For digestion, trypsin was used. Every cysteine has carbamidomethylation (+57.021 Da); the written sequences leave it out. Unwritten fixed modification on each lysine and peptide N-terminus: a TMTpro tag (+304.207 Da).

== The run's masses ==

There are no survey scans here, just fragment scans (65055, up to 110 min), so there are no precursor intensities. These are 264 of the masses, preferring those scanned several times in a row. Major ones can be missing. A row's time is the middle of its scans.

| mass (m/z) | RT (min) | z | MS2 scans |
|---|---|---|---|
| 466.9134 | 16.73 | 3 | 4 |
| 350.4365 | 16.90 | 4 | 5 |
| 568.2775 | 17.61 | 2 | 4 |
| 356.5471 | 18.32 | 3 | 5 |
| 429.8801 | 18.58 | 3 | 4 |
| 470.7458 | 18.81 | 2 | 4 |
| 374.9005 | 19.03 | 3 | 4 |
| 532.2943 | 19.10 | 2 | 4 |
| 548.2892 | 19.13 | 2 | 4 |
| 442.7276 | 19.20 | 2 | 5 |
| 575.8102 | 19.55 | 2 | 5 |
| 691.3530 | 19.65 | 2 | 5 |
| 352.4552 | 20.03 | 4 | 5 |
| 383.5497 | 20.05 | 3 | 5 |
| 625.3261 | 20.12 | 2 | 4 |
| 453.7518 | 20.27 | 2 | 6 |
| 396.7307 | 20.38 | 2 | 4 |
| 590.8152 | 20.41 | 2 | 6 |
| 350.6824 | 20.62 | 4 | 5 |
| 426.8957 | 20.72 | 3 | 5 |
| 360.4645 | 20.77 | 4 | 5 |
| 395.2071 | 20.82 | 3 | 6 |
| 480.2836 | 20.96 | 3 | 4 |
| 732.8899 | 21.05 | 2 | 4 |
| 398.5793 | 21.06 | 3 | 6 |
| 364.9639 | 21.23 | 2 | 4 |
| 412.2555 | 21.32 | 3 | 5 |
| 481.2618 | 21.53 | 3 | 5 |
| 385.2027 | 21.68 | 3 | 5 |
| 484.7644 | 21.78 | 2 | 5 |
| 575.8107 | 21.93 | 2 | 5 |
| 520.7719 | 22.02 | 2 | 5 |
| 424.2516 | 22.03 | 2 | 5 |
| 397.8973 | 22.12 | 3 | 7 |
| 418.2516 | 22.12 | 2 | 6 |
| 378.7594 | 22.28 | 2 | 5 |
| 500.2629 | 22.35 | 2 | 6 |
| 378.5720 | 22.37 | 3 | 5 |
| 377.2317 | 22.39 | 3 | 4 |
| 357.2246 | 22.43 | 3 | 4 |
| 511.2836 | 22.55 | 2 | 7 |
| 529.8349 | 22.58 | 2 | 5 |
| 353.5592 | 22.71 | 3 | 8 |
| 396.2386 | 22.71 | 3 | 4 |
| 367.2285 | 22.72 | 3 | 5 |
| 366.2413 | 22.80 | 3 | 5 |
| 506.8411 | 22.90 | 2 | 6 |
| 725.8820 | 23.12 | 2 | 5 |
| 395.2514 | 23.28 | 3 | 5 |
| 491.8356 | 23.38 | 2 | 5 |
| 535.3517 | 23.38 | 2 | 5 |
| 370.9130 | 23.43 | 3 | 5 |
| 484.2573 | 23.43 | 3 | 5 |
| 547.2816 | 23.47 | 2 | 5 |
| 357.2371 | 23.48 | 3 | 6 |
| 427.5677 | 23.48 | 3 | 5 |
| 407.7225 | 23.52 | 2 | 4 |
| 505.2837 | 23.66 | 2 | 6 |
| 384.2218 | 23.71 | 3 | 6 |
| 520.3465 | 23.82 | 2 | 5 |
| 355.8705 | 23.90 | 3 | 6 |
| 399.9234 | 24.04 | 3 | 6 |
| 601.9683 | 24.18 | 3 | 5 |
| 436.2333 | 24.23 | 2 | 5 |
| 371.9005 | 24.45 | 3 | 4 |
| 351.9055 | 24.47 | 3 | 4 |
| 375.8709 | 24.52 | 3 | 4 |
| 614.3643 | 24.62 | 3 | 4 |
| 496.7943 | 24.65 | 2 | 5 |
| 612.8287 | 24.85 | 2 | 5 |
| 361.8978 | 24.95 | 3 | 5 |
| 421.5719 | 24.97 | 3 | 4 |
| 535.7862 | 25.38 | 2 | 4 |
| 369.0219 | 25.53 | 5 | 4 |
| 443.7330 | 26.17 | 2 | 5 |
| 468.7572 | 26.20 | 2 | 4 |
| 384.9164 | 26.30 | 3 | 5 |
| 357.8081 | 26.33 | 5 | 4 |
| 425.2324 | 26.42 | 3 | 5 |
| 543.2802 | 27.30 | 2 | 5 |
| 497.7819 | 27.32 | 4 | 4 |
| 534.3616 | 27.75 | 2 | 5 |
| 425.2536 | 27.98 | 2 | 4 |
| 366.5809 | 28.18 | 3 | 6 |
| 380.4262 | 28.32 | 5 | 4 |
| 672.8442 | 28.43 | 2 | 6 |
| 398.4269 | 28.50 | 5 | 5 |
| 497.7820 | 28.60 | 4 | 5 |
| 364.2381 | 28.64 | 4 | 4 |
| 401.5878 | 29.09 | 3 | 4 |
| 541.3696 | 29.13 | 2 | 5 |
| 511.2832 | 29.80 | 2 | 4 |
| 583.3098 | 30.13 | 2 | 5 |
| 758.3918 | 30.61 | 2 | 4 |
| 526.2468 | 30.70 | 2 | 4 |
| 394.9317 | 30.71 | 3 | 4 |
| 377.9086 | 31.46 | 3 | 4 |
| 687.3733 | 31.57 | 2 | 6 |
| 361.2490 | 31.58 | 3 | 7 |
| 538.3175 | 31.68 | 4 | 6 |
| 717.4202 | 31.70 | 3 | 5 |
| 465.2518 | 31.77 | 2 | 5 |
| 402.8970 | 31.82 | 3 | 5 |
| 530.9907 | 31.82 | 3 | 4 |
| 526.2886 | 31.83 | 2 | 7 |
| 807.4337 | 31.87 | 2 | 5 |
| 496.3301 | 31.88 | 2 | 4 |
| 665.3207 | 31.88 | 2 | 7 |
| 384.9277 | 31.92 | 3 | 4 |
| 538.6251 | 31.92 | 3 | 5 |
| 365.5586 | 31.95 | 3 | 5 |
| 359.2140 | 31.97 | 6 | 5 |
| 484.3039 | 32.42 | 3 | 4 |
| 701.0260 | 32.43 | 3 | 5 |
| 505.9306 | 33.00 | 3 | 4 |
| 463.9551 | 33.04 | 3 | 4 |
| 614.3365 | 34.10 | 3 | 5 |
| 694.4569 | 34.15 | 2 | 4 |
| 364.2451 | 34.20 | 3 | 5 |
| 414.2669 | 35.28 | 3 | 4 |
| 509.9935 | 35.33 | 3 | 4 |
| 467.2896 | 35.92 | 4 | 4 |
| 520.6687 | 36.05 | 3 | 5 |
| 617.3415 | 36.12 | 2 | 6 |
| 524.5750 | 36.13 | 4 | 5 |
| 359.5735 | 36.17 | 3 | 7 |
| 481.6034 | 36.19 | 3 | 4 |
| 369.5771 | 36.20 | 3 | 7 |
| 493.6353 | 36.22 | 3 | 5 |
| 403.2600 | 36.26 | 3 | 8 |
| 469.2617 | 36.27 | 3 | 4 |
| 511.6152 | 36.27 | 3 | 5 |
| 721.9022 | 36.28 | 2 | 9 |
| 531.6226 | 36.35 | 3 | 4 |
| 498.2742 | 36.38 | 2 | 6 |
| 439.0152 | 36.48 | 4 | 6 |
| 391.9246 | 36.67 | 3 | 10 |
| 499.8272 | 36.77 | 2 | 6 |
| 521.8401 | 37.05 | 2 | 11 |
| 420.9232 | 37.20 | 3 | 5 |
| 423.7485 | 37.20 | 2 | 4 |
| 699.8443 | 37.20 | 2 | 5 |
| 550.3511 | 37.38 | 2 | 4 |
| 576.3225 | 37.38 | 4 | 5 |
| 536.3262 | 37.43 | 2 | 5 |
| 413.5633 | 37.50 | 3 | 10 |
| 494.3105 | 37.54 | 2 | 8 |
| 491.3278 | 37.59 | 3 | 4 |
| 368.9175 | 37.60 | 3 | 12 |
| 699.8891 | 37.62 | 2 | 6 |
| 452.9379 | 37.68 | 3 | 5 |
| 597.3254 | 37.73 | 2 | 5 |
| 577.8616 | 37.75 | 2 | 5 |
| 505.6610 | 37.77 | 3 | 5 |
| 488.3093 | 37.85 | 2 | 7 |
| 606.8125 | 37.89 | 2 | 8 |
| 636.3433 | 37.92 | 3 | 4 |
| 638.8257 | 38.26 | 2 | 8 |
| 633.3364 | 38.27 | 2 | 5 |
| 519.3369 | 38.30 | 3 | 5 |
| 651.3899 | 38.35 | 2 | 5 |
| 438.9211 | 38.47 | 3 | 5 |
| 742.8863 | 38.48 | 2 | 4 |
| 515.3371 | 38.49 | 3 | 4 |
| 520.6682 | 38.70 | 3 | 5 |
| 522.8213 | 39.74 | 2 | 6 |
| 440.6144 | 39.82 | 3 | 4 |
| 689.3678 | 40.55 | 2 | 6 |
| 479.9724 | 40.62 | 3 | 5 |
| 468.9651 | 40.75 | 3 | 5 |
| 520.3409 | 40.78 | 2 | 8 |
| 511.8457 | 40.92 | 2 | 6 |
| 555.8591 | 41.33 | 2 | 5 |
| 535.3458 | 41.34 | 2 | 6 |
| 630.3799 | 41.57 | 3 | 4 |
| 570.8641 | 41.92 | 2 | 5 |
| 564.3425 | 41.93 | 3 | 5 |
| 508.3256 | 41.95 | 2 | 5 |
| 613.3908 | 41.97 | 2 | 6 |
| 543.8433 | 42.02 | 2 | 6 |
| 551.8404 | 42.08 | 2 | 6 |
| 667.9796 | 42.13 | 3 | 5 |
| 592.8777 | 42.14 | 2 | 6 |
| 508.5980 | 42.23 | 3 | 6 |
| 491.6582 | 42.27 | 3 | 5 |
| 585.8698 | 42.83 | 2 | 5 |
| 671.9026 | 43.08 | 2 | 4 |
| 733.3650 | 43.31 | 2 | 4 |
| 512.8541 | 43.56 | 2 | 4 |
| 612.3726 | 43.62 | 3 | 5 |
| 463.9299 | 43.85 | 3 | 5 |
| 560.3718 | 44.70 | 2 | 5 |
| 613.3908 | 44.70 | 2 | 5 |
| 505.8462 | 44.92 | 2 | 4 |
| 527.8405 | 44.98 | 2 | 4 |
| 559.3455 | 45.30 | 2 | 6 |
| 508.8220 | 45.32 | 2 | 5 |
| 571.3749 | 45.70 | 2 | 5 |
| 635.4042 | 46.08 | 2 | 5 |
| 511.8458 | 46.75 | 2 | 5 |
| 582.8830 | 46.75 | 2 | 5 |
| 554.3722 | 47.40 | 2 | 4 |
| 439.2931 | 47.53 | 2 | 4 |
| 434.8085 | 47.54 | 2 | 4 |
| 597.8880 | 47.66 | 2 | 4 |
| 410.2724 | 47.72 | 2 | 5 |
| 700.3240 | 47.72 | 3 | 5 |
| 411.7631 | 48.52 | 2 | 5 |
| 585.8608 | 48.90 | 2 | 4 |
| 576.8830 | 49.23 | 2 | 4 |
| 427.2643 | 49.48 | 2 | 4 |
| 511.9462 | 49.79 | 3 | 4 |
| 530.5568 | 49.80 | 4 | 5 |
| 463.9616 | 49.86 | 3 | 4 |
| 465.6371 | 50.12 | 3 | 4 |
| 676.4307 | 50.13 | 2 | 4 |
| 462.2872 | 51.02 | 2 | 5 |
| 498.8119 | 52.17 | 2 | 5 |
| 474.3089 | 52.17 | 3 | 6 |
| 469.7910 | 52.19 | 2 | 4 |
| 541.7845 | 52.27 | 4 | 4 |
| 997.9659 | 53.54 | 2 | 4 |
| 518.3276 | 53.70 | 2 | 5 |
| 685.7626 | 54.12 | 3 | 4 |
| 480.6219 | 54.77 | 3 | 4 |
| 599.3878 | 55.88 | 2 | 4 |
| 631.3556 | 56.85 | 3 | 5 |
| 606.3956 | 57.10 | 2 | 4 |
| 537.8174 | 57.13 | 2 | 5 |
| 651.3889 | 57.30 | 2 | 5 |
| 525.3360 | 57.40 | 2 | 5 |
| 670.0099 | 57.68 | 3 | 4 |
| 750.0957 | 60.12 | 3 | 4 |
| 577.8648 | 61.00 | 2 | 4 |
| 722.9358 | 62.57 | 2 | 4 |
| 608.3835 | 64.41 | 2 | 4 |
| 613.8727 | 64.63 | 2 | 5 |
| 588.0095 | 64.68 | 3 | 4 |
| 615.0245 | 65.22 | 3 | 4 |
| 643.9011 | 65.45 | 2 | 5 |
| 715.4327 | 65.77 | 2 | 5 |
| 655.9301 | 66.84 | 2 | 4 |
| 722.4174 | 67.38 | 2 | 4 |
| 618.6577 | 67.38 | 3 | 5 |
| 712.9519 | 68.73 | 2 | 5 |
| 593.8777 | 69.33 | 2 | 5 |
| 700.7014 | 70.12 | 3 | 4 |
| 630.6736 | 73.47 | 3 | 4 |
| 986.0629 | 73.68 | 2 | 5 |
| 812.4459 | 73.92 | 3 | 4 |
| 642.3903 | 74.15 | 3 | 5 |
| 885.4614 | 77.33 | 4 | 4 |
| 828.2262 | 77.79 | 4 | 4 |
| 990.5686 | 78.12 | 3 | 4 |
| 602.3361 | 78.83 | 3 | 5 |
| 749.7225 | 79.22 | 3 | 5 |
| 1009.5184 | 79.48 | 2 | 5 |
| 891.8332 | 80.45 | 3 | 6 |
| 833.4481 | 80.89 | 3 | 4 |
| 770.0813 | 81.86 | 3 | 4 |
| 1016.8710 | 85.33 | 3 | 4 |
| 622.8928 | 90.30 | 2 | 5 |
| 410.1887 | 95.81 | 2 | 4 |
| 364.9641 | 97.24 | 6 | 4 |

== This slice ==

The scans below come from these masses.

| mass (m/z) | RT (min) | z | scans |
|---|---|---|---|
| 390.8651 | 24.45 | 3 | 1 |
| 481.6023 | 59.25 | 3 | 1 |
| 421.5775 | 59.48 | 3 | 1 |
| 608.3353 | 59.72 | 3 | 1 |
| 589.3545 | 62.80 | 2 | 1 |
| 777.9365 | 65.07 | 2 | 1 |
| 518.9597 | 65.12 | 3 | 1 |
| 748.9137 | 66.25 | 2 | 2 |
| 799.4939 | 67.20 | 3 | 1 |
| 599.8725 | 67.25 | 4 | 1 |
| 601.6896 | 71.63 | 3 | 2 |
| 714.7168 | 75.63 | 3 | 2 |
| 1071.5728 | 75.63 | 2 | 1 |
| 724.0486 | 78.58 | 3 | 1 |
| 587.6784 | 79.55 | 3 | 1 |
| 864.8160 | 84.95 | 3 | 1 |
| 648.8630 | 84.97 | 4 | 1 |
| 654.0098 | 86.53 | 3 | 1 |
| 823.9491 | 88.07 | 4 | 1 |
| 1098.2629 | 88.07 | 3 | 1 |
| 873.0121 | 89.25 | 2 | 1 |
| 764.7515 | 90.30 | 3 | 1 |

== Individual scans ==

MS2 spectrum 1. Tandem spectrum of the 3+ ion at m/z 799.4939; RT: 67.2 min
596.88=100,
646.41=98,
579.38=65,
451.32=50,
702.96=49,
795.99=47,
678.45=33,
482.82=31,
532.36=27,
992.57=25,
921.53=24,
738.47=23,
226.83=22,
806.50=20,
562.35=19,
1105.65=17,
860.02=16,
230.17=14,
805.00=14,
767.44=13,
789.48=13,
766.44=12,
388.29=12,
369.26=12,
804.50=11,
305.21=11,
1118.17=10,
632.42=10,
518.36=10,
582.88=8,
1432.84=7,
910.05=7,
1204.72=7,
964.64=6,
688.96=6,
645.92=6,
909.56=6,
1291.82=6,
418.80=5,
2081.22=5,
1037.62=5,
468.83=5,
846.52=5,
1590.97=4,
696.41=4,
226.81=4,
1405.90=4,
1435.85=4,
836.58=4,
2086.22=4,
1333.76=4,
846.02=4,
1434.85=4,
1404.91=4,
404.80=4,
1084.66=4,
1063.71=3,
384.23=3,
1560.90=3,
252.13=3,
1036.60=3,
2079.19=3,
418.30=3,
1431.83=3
Peaks accounted for:
451.32,y1
579.38,y2
678.45,y3
806.50,y4
921.53,y5
992.57,y6
1105.65,y7
1204.72,y8
1333.76,y9
1432.84,y10
1560.90,y11
369.26,b1^2+
836.58,b2
418.80,b2^2+
964.64,b3
482.82,b3^2+
1063.71,b4
532.36,b4^2+
596.88,b5^2+
1291.82,b6
646.41,b6^2+
1404.91,b7
702.96,b7^2+
738.47,b8^2+
1590.97,b9
795.99,b9^2+
860.02,b10^2+
909.56,b11^2+
562.35,y2-NH3
789.48,y4-NH3
305.21,tag ion
910.05,b11^2+ M+1
What it could be: {"KVQVEVLADQVQK": "near certain, 99%"}

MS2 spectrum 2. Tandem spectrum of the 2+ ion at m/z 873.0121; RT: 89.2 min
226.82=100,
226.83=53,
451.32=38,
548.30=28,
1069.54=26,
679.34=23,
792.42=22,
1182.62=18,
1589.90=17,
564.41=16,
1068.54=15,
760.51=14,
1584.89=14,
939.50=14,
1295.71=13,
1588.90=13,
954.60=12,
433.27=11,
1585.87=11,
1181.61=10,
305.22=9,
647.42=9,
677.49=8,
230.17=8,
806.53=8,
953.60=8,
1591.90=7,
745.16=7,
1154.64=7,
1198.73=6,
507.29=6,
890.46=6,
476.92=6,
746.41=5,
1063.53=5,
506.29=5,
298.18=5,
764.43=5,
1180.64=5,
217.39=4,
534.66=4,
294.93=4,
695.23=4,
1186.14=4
Peaks accounted for:
451.32,y1
564.41,y2
677.49,y3
806.53,y4
953.60,y5
433.27,b1
548.30,b2
679.34,b3
792.42,b4
939.50,b5
1068.54,b6
1181.61,b7
1295.71,y8-NH3
764.43,a4
305.22,tag ion
What it could be: {"QDMIFEILK": "near certain, 99%"}

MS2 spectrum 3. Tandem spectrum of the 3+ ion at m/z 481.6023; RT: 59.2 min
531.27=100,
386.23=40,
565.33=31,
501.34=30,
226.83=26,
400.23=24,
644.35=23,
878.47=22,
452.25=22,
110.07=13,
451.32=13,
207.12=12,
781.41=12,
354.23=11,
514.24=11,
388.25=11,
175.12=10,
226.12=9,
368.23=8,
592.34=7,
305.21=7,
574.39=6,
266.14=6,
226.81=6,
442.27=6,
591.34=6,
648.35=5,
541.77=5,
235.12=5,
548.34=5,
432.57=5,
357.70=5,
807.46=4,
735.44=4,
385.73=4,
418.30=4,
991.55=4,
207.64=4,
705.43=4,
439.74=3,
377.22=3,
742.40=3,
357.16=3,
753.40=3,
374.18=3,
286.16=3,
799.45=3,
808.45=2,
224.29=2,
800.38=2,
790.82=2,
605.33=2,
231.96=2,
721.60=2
Peaks accounted for:
175.12,y1
531.27,y4
266.14,y4^2+
644.35,y5
781.41,y6
878.47,y7
439.74,y7^2+
991.55,y8
452.25,b1
565.33,b2
799.45,b4
400.23,b4^2+
514.24,y4-NH3
501.34,b2-CH4SO
735.44,b4-CH4SO
207.12,int PH-CO
226.12,int PQ
235.12,int PH
357.16,int PQM
110.07,imm(H)
305.21,tag ion
What it could be: {"M(ox)LPHIPQMR": "near certain, 99%"}

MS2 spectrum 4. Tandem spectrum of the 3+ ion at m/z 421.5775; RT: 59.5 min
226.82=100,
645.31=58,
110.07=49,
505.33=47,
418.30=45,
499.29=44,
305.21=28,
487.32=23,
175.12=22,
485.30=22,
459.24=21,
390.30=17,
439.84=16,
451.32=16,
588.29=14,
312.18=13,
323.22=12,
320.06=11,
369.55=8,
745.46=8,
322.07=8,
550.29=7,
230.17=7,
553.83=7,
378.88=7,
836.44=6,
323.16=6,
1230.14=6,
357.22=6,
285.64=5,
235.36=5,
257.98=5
Peaks accounted for:
175.12,y1
312.18,y2
459.24,y3
588.29,y4
645.31,y5
323.16,y5^2+
418.30,b1
505.33,b2
285.64,y4-H2O^2+
487.32,b2-H2O
390.30,a1
110.07,imm(H)
305.21,tag ion
What it could be: {"ISLGEFHR": "near certain, 99%"}

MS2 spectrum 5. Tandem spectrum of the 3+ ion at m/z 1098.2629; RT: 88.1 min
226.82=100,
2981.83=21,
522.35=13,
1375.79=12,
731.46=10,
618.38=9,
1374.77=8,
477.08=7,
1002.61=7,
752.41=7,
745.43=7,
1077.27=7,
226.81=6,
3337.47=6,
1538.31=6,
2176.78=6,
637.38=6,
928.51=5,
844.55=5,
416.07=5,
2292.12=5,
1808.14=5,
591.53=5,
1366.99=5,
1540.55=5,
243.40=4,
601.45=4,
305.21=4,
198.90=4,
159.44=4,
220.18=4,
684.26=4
Peaks accounted for:
522.35,y2
637.38,y3
752.41,y4
1374.77,y10
618.38,b3
731.46,b4
844.55,b5
1002.61,b7
305.21,tag ion
What it could be: {"AIELLGTM(ox)QGGYNIHPLIDALDDAK": "very likely, 90%"}

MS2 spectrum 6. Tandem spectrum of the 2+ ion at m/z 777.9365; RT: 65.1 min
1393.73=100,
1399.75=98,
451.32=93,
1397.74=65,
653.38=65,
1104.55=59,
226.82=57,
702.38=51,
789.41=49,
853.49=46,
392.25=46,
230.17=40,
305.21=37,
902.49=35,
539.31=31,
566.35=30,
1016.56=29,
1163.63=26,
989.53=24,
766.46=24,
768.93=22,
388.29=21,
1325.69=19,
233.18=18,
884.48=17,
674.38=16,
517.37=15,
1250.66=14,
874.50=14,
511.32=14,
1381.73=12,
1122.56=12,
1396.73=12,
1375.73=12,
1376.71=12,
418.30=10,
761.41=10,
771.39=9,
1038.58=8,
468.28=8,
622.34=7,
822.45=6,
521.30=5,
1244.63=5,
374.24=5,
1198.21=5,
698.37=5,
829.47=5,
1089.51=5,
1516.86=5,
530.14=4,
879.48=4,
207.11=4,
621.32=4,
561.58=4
Peaks accounted for:
451.32,y1
566.35,y2
653.38,y3
766.46,y4
853.49,y5
1016.56,y6
1163.63,y7
392.25,b1
539.31,b2
702.38,b3
789.41,b4
902.49,b5
989.53,b6
1104.55,b7
521.30,b2-H2O
771.39,b4-H2O
884.48,b5-H2O
511.32,a2
674.38,a3
761.41,a4
874.50,a5
768.93,prec-H2O^2+
305.21,tag ion
What it could be: {"SFYSLSDK": "near certain, 99%"}

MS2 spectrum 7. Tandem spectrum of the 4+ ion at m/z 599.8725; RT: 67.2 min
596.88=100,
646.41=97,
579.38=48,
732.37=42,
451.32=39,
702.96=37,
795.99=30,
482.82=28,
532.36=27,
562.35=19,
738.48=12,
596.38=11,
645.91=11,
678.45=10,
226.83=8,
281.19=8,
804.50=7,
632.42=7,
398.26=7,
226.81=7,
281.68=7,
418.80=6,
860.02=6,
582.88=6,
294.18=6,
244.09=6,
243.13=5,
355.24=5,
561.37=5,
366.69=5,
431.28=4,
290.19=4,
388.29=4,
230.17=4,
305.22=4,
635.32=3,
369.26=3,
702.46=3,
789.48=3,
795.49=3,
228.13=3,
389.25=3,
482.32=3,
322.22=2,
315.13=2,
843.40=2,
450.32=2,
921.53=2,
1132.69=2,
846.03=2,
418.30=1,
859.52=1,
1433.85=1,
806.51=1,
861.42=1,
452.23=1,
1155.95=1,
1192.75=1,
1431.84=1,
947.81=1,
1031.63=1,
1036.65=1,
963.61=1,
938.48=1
The same neutral mass as scan 1, at another charge and at about the same time. Shared peaks include that scan's b8^2+, b9^2+, b10^2+, y1, y2, y3, y4 and y5.
Peaks accounted for:
451.32,y1
579.38,y2
290.19,y2^2+
678.45,y3
806.51,y4
921.53,y5
369.26,b1^2+
418.80,b2^2+
482.82,b3^2+
532.36,b4^2+
1192.75,b5
596.88,b5^2+
646.41,b6^2+
702.96,b7^2+
738.48,b8^2+
795.99,b9^2+
860.02,b10^2+
561.37,y2-H2O
562.35,y2-NH3
281.68,y2-NH3^2+
789.48,y4-NH3
228.13,int VQ
244.09,int DQ
315.13,int ADQ
305.22,tag ion
What it could be: {"KVQVEVLADQVQK": "near certain, 99%"}

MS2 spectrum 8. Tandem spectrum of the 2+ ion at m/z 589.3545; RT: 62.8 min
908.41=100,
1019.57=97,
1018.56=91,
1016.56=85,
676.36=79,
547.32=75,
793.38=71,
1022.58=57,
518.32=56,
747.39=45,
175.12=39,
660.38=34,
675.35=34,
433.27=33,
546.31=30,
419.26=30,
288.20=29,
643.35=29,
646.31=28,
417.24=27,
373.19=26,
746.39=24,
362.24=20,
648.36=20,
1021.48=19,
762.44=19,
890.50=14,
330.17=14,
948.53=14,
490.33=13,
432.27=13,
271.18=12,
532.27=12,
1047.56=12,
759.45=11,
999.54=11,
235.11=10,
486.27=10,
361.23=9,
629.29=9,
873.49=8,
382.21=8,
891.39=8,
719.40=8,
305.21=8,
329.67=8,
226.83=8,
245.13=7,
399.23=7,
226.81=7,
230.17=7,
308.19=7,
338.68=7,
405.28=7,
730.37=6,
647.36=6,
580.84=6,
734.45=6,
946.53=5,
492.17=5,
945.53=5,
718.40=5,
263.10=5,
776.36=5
Peaks accounted for:
175.12,y1
288.20,y2
660.38,y5
759.45,y6
419.26,b1
518.32,b2
762.44,b4
890.50,b5
271.18,y2-NH3
399.23,y3-NH3
643.35,y5-NH3
490.33,a2
734.45,a4
580.84,prec-NH3^2+
373.19,int PFQ
486.27,int PFQL
305.21,tag ion
What it could be: {"NVPFQLR": "near certain, 98%"}
Likely interfering peptide: GANEAIDFNDELR/3 at m/z 589.97, with y3 417.24, b2 433.27, y4 532.27, b3 547.32, y5 646.31, b4 676.36, b5 747.39, y6 793.38, y7 908.41

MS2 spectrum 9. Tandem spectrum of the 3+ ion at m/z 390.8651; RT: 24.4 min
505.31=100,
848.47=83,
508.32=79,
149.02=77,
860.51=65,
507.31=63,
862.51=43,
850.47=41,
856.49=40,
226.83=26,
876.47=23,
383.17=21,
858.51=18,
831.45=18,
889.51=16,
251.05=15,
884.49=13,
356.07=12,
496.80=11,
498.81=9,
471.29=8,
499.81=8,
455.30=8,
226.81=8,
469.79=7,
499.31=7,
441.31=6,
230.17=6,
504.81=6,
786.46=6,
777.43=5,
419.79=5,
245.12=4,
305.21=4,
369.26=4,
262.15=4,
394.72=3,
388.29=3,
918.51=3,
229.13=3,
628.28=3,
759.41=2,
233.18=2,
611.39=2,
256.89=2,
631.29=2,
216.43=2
Peaks accounted for: nothing assigned
What it could be: unknown

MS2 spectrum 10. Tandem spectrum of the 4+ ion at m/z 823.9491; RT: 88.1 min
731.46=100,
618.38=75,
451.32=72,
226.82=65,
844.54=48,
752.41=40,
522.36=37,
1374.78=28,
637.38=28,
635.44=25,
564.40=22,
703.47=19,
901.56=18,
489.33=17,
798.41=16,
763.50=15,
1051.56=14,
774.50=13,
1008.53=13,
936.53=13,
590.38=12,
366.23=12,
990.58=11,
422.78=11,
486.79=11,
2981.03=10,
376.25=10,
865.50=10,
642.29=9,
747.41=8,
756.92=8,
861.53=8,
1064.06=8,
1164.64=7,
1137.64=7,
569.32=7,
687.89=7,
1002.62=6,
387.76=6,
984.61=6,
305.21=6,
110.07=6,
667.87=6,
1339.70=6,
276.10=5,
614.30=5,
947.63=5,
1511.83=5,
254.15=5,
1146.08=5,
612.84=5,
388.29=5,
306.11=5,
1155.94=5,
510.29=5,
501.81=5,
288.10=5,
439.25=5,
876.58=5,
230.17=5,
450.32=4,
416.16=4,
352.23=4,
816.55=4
Same neutral mass as scan 5, in a different charge state and at about the same time. The peaks in common include scan 5's b3, b4, b5, b7, y2, y3, y4 and y10.
Peaks accounted for:
451.32,y1
522.36,y2
637.38,y3
752.41,y4
865.50,y5
936.53,y6
1051.56,y7
1164.64,y8
1374.78,y10
687.89,y10^2+
1511.83,y11
1146.08,y18^2+
376.25,b1
489.33,b2
618.38,b3
731.46,b4
844.54,b5
901.56,b6
1002.62,b7
1008.53,b16^2+
747.41,y11-H2O^2+
1064.06,y17-NH3^2+
984.61,b7-H2O
590.38,a3
703.47,a4
816.55,a5
276.10,int M(ox)Q
288.10,int GTM(ox)-H2O
306.11,int GTM(ox)
439.25,int PLID
510.29,int PLIDA
110.07,imm(H)
305.21,tag ion
What it could be: {"AIELLGTM(ox)QGGYNIHPLIDALDDAK": "near certain, 99%"}

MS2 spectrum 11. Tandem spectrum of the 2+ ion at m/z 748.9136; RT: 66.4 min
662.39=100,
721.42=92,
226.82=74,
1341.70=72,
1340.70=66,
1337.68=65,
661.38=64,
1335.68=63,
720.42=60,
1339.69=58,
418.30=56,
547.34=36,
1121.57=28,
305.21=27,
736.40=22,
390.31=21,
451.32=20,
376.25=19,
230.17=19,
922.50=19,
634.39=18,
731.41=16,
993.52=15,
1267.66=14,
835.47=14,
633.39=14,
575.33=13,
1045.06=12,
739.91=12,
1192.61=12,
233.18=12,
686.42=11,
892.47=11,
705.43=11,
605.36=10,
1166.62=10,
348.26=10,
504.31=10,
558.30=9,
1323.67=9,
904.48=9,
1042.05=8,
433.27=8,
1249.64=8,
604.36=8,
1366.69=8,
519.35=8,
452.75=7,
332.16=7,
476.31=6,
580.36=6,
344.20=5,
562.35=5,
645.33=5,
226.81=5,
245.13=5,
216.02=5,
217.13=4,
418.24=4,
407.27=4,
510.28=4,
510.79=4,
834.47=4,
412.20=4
Peaks accounted for:
575.33,y5
892.47,y8
993.52,y9
1121.57,y11
376.25,b1
433.27,b2
504.31,b3
605.36,b4
736.40,b5
835.47,b6
922.50,b7
1166.62,b9
558.30,y5-NH3
645.33,y6-NH3
904.48,b7-H2O
348.26,a1
476.31,a3
739.91,prec-H2O^2+
305.21,tag ion
What it could be: {"AGATMVSPFVGR": "near certain, 99%"}

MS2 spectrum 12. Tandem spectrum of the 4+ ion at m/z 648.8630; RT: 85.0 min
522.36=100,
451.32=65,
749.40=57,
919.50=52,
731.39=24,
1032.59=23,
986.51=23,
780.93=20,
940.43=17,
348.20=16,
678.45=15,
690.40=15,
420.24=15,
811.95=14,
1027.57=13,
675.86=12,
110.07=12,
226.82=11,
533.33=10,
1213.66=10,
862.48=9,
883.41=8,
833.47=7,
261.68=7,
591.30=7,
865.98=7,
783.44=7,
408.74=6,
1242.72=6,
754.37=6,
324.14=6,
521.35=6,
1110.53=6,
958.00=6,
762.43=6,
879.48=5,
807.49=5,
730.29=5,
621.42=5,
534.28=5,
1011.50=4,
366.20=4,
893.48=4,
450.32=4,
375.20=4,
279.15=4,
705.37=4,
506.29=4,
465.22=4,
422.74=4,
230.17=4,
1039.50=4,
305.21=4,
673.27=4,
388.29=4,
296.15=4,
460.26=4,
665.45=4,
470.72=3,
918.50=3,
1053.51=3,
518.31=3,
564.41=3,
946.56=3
Peaks accounted for:
451.32,y1
522.36,y2
261.68,y2^2+
621.42,y3
678.45,y4
807.49,y5
1027.57,y7
1213.66,y8
675.86,y9^2+
780.93,y11^2+
865.98,y13^2+
420.24,b1
533.33,b2
749.40,b4
862.48,b5
919.50,b6
1032.59,b7
1242.72,b9
690.40,b10^2+
783.44,b11^2+
811.95,b12^2+
893.48,b13^2+
958.00,b14^2+
986.51,b15^2+
731.39,b4-H2O
296.15,int HW-CO
324.14,int HW
348.20,int PIH
534.28,int PIHW
591.30,int PIHWG
754.37,int PIHWGY
110.07,imm(H)
305.21,tag ion
What it could be: {"DIDTIGIPIHWGYEGVAK": "near certain, 99%"}

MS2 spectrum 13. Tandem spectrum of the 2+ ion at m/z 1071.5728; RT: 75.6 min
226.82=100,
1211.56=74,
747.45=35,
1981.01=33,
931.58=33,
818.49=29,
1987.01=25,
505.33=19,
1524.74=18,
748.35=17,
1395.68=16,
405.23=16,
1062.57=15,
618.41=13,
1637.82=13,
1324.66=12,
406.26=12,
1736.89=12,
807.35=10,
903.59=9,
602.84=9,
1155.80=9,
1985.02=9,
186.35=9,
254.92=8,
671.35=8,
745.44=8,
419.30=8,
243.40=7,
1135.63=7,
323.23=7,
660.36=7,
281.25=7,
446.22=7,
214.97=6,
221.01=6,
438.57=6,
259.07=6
Peaks accounted for:
405.23,y3
748.35,y6
1211.56,y11
1324.66,y12
1395.68,y13
1524.74,y14
1637.82,y15
1736.89,y16
406.26,b1
505.33,b2
618.41,b3
747.45,b4
818.49,b5
931.58,b6
903.59,a6
1062.57,prec-H2O^2+
What it could be: {"TVLEALPAASHPMDVMR": "near certain, 99%"}

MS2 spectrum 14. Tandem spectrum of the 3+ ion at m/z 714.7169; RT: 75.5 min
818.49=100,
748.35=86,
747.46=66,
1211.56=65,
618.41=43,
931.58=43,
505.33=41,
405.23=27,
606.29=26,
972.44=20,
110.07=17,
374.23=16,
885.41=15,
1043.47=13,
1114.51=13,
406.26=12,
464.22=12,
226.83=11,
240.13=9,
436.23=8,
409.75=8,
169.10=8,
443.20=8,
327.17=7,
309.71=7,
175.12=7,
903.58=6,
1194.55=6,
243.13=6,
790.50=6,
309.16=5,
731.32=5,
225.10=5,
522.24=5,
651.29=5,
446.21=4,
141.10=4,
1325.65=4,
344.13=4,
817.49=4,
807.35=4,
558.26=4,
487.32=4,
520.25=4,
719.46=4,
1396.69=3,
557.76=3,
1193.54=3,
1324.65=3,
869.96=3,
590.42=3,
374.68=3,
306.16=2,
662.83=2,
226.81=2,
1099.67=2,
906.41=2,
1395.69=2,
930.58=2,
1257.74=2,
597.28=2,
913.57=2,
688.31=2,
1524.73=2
Same neutral mass as scan 13, in a different charge state and at about the same time. Shared peaks include scan 13's b5, b6, y3, y6, y11, y12, y13 and y14.
Peaks accounted for:
175.12,y1
306.16,y2
405.23,y3
520.25,y4
651.29,y5
748.35,y6
374.68,y6^2+
885.41,y7
443.20,y7^2+
972.44,y8
1043.47,y9
522.24,y9^2+
1114.51,y10
557.76,y10^2+
1211.56,y11
606.29,y11^2+
1324.65,y12
662.83,y12^2+
1395.69,y13
1524.73,y14
406.26,b1
505.33,b2
618.41,b3
747.46,b4
818.49,b5
931.58,b6
1099.67,b8
1257.74,b10
731.32,y6-NH3
1193.54,y11-H2O
1194.55,y11-NH3
597.28,y11-H2O^2+
487.32,b2-H2O
913.57,b6-H2O
590.42,a3
719.46,a4
790.50,a5
903.58,a6
141.10,int PA-CO
169.10,int PA
225.10,int SH
240.13,int PAA
243.13,int LE
327.17,int PAAS
344.13,int PMD
464.22,int PAASH
110.07,imm(H)
558.26,y10^2+ M+1
1325.65,y12 M+1
1396.69,y13 M+1
What it could be: {"TVLEALPAASHPMDVMR": "near certain, 99%"}

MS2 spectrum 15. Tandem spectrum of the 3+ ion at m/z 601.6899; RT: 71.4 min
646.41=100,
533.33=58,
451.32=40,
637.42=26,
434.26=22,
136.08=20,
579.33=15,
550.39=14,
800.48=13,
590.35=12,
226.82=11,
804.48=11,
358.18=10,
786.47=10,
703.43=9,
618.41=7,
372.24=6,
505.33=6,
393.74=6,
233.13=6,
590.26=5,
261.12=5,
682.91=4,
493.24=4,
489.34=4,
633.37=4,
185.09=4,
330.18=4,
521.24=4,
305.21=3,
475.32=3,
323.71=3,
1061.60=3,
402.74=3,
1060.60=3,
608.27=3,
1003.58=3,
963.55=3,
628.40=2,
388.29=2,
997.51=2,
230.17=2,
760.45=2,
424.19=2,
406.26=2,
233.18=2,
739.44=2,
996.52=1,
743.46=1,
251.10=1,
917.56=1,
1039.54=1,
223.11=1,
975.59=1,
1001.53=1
Peaks accounted for:
451.32,y1
550.39,y2
637.42,y3
800.48,y4
963.55,y5
1060.60,y6
579.33,y7^2+
434.26,b1
533.33,b2
646.41,b3
743.46,b4
1003.58,b6
628.40,b3-H2O
406.26,a1
505.33,a2
618.41,a3
975.59,a6
223.11,int YS-CO
233.13,int PY-CO
251.10,int YS
261.12,int PY
358.18,int PPY
424.19,int PYY
521.24,int PPYY
608.27,int PPYYS
136.08,imm(Y)
305.21,tag ion
1061.60,y6 M+1
What it could be: {"EVIPPYYSVK": "near certain, 99%"}

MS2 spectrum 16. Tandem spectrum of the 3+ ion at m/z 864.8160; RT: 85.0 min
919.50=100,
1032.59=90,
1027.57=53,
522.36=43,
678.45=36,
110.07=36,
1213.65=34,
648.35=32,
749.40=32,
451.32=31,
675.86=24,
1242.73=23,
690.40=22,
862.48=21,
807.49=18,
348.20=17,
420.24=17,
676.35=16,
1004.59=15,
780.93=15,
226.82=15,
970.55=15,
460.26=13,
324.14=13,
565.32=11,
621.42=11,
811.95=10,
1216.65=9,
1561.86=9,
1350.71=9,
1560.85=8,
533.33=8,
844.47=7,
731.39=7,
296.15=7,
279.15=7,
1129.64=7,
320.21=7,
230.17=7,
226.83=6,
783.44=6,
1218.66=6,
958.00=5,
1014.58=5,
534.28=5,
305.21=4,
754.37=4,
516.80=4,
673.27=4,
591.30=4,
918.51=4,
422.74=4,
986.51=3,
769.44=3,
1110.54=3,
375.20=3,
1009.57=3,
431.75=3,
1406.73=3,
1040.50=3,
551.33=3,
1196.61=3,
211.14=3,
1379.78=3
The same neutral mass as scan 12, at another charge and at about the same time. Shared peaks include scan 12's y2, y3, y4, y5, y7, y8, y9^2+ and y11^2+.
Peaks accounted for:
451.32,y1
522.36,y2
621.42,y3
678.45,y4
807.49,y5
970.55,y6
1027.57,y7
1213.65,y8
1350.71,y9
675.86,y9^2+
1560.85,y11
780.93,y11^2+
420.24,b1
533.33,b2
648.35,b3
749.40,b4
862.48,b5
919.50,b6
1032.59,b7
1129.64,b8
1242.73,b9
1379.78,b10
690.40,b10^2+
783.44,b11^2+
811.95,b12^2+
958.00,b14^2+
986.51,b15^2+
1009.57,y7-H2O
731.39,b4-H2O
844.47,b5-H2O
1014.58,b7-H2O
1004.59,a7
211.14,int IP
296.15,int HW-CO
324.14,int HW
348.20,int PIH
534.28,int PIHW
591.30,int PIHWG
754.37,int PIHWGY
110.07,imm(H)
305.21,tag ion
1561.86,y11 M+1
What it could be: {"DIDTIGIPIHWGYEGVAK": "near certain, 99%"}

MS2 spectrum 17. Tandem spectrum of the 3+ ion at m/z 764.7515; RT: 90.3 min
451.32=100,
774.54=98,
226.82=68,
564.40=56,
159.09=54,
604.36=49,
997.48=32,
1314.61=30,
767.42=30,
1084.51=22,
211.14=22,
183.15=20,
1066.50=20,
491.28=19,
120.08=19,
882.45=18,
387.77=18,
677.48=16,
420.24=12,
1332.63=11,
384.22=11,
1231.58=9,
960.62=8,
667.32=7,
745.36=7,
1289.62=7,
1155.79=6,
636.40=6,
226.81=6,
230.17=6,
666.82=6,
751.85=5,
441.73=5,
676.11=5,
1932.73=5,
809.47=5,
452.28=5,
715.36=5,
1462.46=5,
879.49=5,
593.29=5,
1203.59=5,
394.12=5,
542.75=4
Peaks accounted for:
451.32,y1
564.40,y2
677.48,y3
774.54,y4
387.77,y4^2+
960.62,y5
420.24,b1
491.28,b2
604.36,b3
767.42,b4
882.45,b5
997.48,b6
1084.51,b7
1231.58,b8
1332.63,b9
1066.50,b7-H2O
1314.61,b9-H2O
1203.59,a8
183.15,int PL-CO
211.14,int PL
394.12,int YDD
120.08,imm(F)
159.09,imm(W)
What it could be: {"DALYDDSFTWPLIK": "near certain, 99%"}

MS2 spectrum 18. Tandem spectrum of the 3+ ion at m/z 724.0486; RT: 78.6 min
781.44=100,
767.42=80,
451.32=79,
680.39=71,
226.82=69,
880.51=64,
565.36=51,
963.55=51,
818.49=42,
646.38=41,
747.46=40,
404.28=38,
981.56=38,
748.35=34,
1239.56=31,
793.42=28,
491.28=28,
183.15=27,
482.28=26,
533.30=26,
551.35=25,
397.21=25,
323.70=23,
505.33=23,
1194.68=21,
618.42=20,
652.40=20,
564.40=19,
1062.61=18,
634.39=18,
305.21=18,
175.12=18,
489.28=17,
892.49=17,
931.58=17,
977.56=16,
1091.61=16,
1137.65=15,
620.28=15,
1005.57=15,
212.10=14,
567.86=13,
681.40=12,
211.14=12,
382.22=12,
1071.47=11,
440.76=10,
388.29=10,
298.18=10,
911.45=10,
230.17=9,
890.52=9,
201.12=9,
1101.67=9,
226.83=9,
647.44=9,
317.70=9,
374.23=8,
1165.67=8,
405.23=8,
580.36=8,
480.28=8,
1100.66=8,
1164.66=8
Against scan 13, the neutral mass is about 27.99 Da heavier. Recurring here: scan 13's b2, b3, b4, b5, b6, y3 and y6. Moved by the same mass: that scan's y11 to 1239.56.
Peaks accounted for:
175.12,y1
405.23,y3
748.35,y6
1071.47,y9
1239.56,y11
620.28,y11^2+
505.33,b2
618.42,b3
747.46,b4
818.49,b5
931.58,b6
305.21,tag ion
What it could be: {"TVLEALPAAS(fo)HPMDVMR": "likely, 80%", "something else": "long shot, 20%"}

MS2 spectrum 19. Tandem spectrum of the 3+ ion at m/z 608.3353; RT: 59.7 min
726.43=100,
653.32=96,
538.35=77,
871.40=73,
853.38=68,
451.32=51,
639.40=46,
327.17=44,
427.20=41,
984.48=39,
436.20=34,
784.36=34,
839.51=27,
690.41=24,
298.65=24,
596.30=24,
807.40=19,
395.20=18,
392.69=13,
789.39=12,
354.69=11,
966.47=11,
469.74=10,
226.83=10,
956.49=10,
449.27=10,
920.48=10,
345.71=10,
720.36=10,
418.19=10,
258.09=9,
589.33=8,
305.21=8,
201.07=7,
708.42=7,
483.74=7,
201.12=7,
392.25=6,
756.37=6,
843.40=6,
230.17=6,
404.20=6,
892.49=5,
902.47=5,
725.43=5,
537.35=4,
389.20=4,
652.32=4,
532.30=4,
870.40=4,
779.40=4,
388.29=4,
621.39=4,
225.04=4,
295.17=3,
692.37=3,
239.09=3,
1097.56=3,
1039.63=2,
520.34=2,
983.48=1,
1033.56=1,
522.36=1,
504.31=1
Peaks accounted for:
451.32,y1
538.35,y2
639.40,y3
726.43,y4
839.51,y5
1039.63,y7
392.25,b1
449.27,b2
596.30,b3
653.32,b4
784.36,b5
871.40,b6
984.48,b7
1097.56,b8
520.34,y2-H2O
621.39,y3-H2O
708.42,y4-H2O
532.30,b3-CH4SO
589.33,b4-CH4SO
720.36,b5-CH4SO
807.40,b6-CH4SO
853.38,b6-H2O
920.48,b7-CH4SO
966.47,b7-H2O
1033.56,b8-CH4SO
756.37,a5
843.40,a6
956.49,a7
201.12,int SI
305.21,tag ion
What it could be: {"SGM(ox)GMSIISTSK": "near certain, 99%"}

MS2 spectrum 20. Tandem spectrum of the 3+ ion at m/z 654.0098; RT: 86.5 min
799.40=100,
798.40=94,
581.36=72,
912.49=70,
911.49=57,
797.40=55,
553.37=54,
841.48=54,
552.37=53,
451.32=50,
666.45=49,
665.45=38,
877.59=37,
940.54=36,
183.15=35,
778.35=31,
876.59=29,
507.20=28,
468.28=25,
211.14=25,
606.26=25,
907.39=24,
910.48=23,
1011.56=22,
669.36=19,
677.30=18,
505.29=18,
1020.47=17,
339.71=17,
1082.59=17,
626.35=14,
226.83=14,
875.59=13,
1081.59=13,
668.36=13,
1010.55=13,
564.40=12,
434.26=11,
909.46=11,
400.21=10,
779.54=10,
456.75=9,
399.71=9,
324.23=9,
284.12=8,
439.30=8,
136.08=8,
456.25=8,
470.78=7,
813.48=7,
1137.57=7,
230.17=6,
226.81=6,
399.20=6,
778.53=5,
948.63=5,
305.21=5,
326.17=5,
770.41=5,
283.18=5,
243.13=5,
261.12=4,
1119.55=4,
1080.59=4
Peaks accounted for:
507.20,y4
606.26,y5
677.30,y6
778.35,y7
907.39,y8
1020.47,y9
1119.55,y10
468.28,b1
581.36,b2
841.48,b4
940.54,b5
553.37,a2
813.48,a4
136.08,imm(Y)
305.21,tag ion
What it could be: {"YIPYVIETAVGCDR": "near certain, 99%"}

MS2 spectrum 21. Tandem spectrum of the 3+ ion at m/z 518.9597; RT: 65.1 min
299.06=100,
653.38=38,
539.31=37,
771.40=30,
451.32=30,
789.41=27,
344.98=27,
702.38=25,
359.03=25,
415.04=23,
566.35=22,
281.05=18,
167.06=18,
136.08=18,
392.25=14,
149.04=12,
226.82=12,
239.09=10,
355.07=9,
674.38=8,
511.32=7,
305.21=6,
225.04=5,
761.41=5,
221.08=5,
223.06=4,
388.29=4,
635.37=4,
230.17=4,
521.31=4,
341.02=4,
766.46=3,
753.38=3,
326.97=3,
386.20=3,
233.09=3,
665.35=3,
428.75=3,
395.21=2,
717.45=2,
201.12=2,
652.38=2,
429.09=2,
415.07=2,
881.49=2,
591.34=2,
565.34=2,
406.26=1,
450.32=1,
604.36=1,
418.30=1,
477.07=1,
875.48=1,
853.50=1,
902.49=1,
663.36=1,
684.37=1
Same neutral mass as scan 6, at another charge and at about the same time. Recurring here: scan 6's b3, b4, b5, y1, y2, y3, y4 and y5.
Peaks accounted for:
451.32,y1
566.35,y2
653.38,y3
766.46,y4
853.50,y5
392.25,b1
539.31,b2
702.38,b3
789.41,b4
902.49,b5
635.37,y3-H2O
521.31,b2-H2O
684.37,b3-H2O
771.40,b4-H2O
511.32,a2
674.38,a3
761.41,a4
201.12,int SL
136.08,imm(Y)
305.21,tag ion
What it could be: {"SFYSLSDK": "near certain, 99%"}

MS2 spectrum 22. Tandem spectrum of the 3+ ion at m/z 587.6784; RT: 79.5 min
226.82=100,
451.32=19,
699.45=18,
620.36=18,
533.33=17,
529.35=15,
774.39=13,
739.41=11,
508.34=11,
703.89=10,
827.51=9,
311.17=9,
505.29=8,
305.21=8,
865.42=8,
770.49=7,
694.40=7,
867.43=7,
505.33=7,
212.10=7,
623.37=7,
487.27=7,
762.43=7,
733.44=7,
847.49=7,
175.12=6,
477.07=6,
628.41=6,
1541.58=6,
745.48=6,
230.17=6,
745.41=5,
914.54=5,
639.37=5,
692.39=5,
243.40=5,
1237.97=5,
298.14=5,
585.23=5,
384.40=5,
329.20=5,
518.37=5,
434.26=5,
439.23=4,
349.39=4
Peaks accounted for:
175.12,y1
529.35,y5
628.41,y6
699.45,y7
770.49,y8
827.51,y9
914.54,y10
434.26,b1
533.33,b2
620.36,b3
733.44,b4
847.49,b5
505.33,a2
305.21,tag ion
What it could be: {"EVSLNSGAAVLAGLR": "near certain, 99%"}

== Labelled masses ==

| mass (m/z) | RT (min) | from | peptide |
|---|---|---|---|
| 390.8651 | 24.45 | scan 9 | unknown |
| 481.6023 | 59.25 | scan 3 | M(ox)LPHIPQMR |
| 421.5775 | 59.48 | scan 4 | ISLGEFHR |
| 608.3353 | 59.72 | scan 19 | SGM(ox)GMSIISTSK |
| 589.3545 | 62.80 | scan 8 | NVPFQLR |
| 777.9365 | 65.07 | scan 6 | SFYSLSDK |
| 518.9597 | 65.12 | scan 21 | SFYSLSDK |
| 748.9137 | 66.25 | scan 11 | AGATMVSPFVGR |
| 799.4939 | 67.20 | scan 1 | KVQVEVLADQVQK |
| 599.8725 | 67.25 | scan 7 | KVQVEVLADQVQK |
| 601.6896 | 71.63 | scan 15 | EVIPPYYSVK |
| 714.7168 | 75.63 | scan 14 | TVLEALPAASHPMDVMR |
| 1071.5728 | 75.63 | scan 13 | TVLEALPAASHPMDVMR |
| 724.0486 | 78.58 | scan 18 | TVLEALPAAS(fo)HPMDVMR (uncertain) |
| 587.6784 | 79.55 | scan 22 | EVSLNSGAAVLAGLR |
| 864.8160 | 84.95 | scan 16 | DIDTIGIPIHWGYEGVAK |
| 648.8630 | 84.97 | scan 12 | DIDTIGIPIHWGYEGVAK |
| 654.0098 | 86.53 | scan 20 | YIPYVIETAVGCDR |
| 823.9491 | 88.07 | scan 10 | AIELLGTM(ox)QGGYNIHPLIDALDDAK |
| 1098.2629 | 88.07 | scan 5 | AIELLGTM(ox)QGGYNIHPLIDALDDAK |
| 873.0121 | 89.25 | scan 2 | QDMIFEILK |
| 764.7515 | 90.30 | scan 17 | DALYDDSFTWPLIK |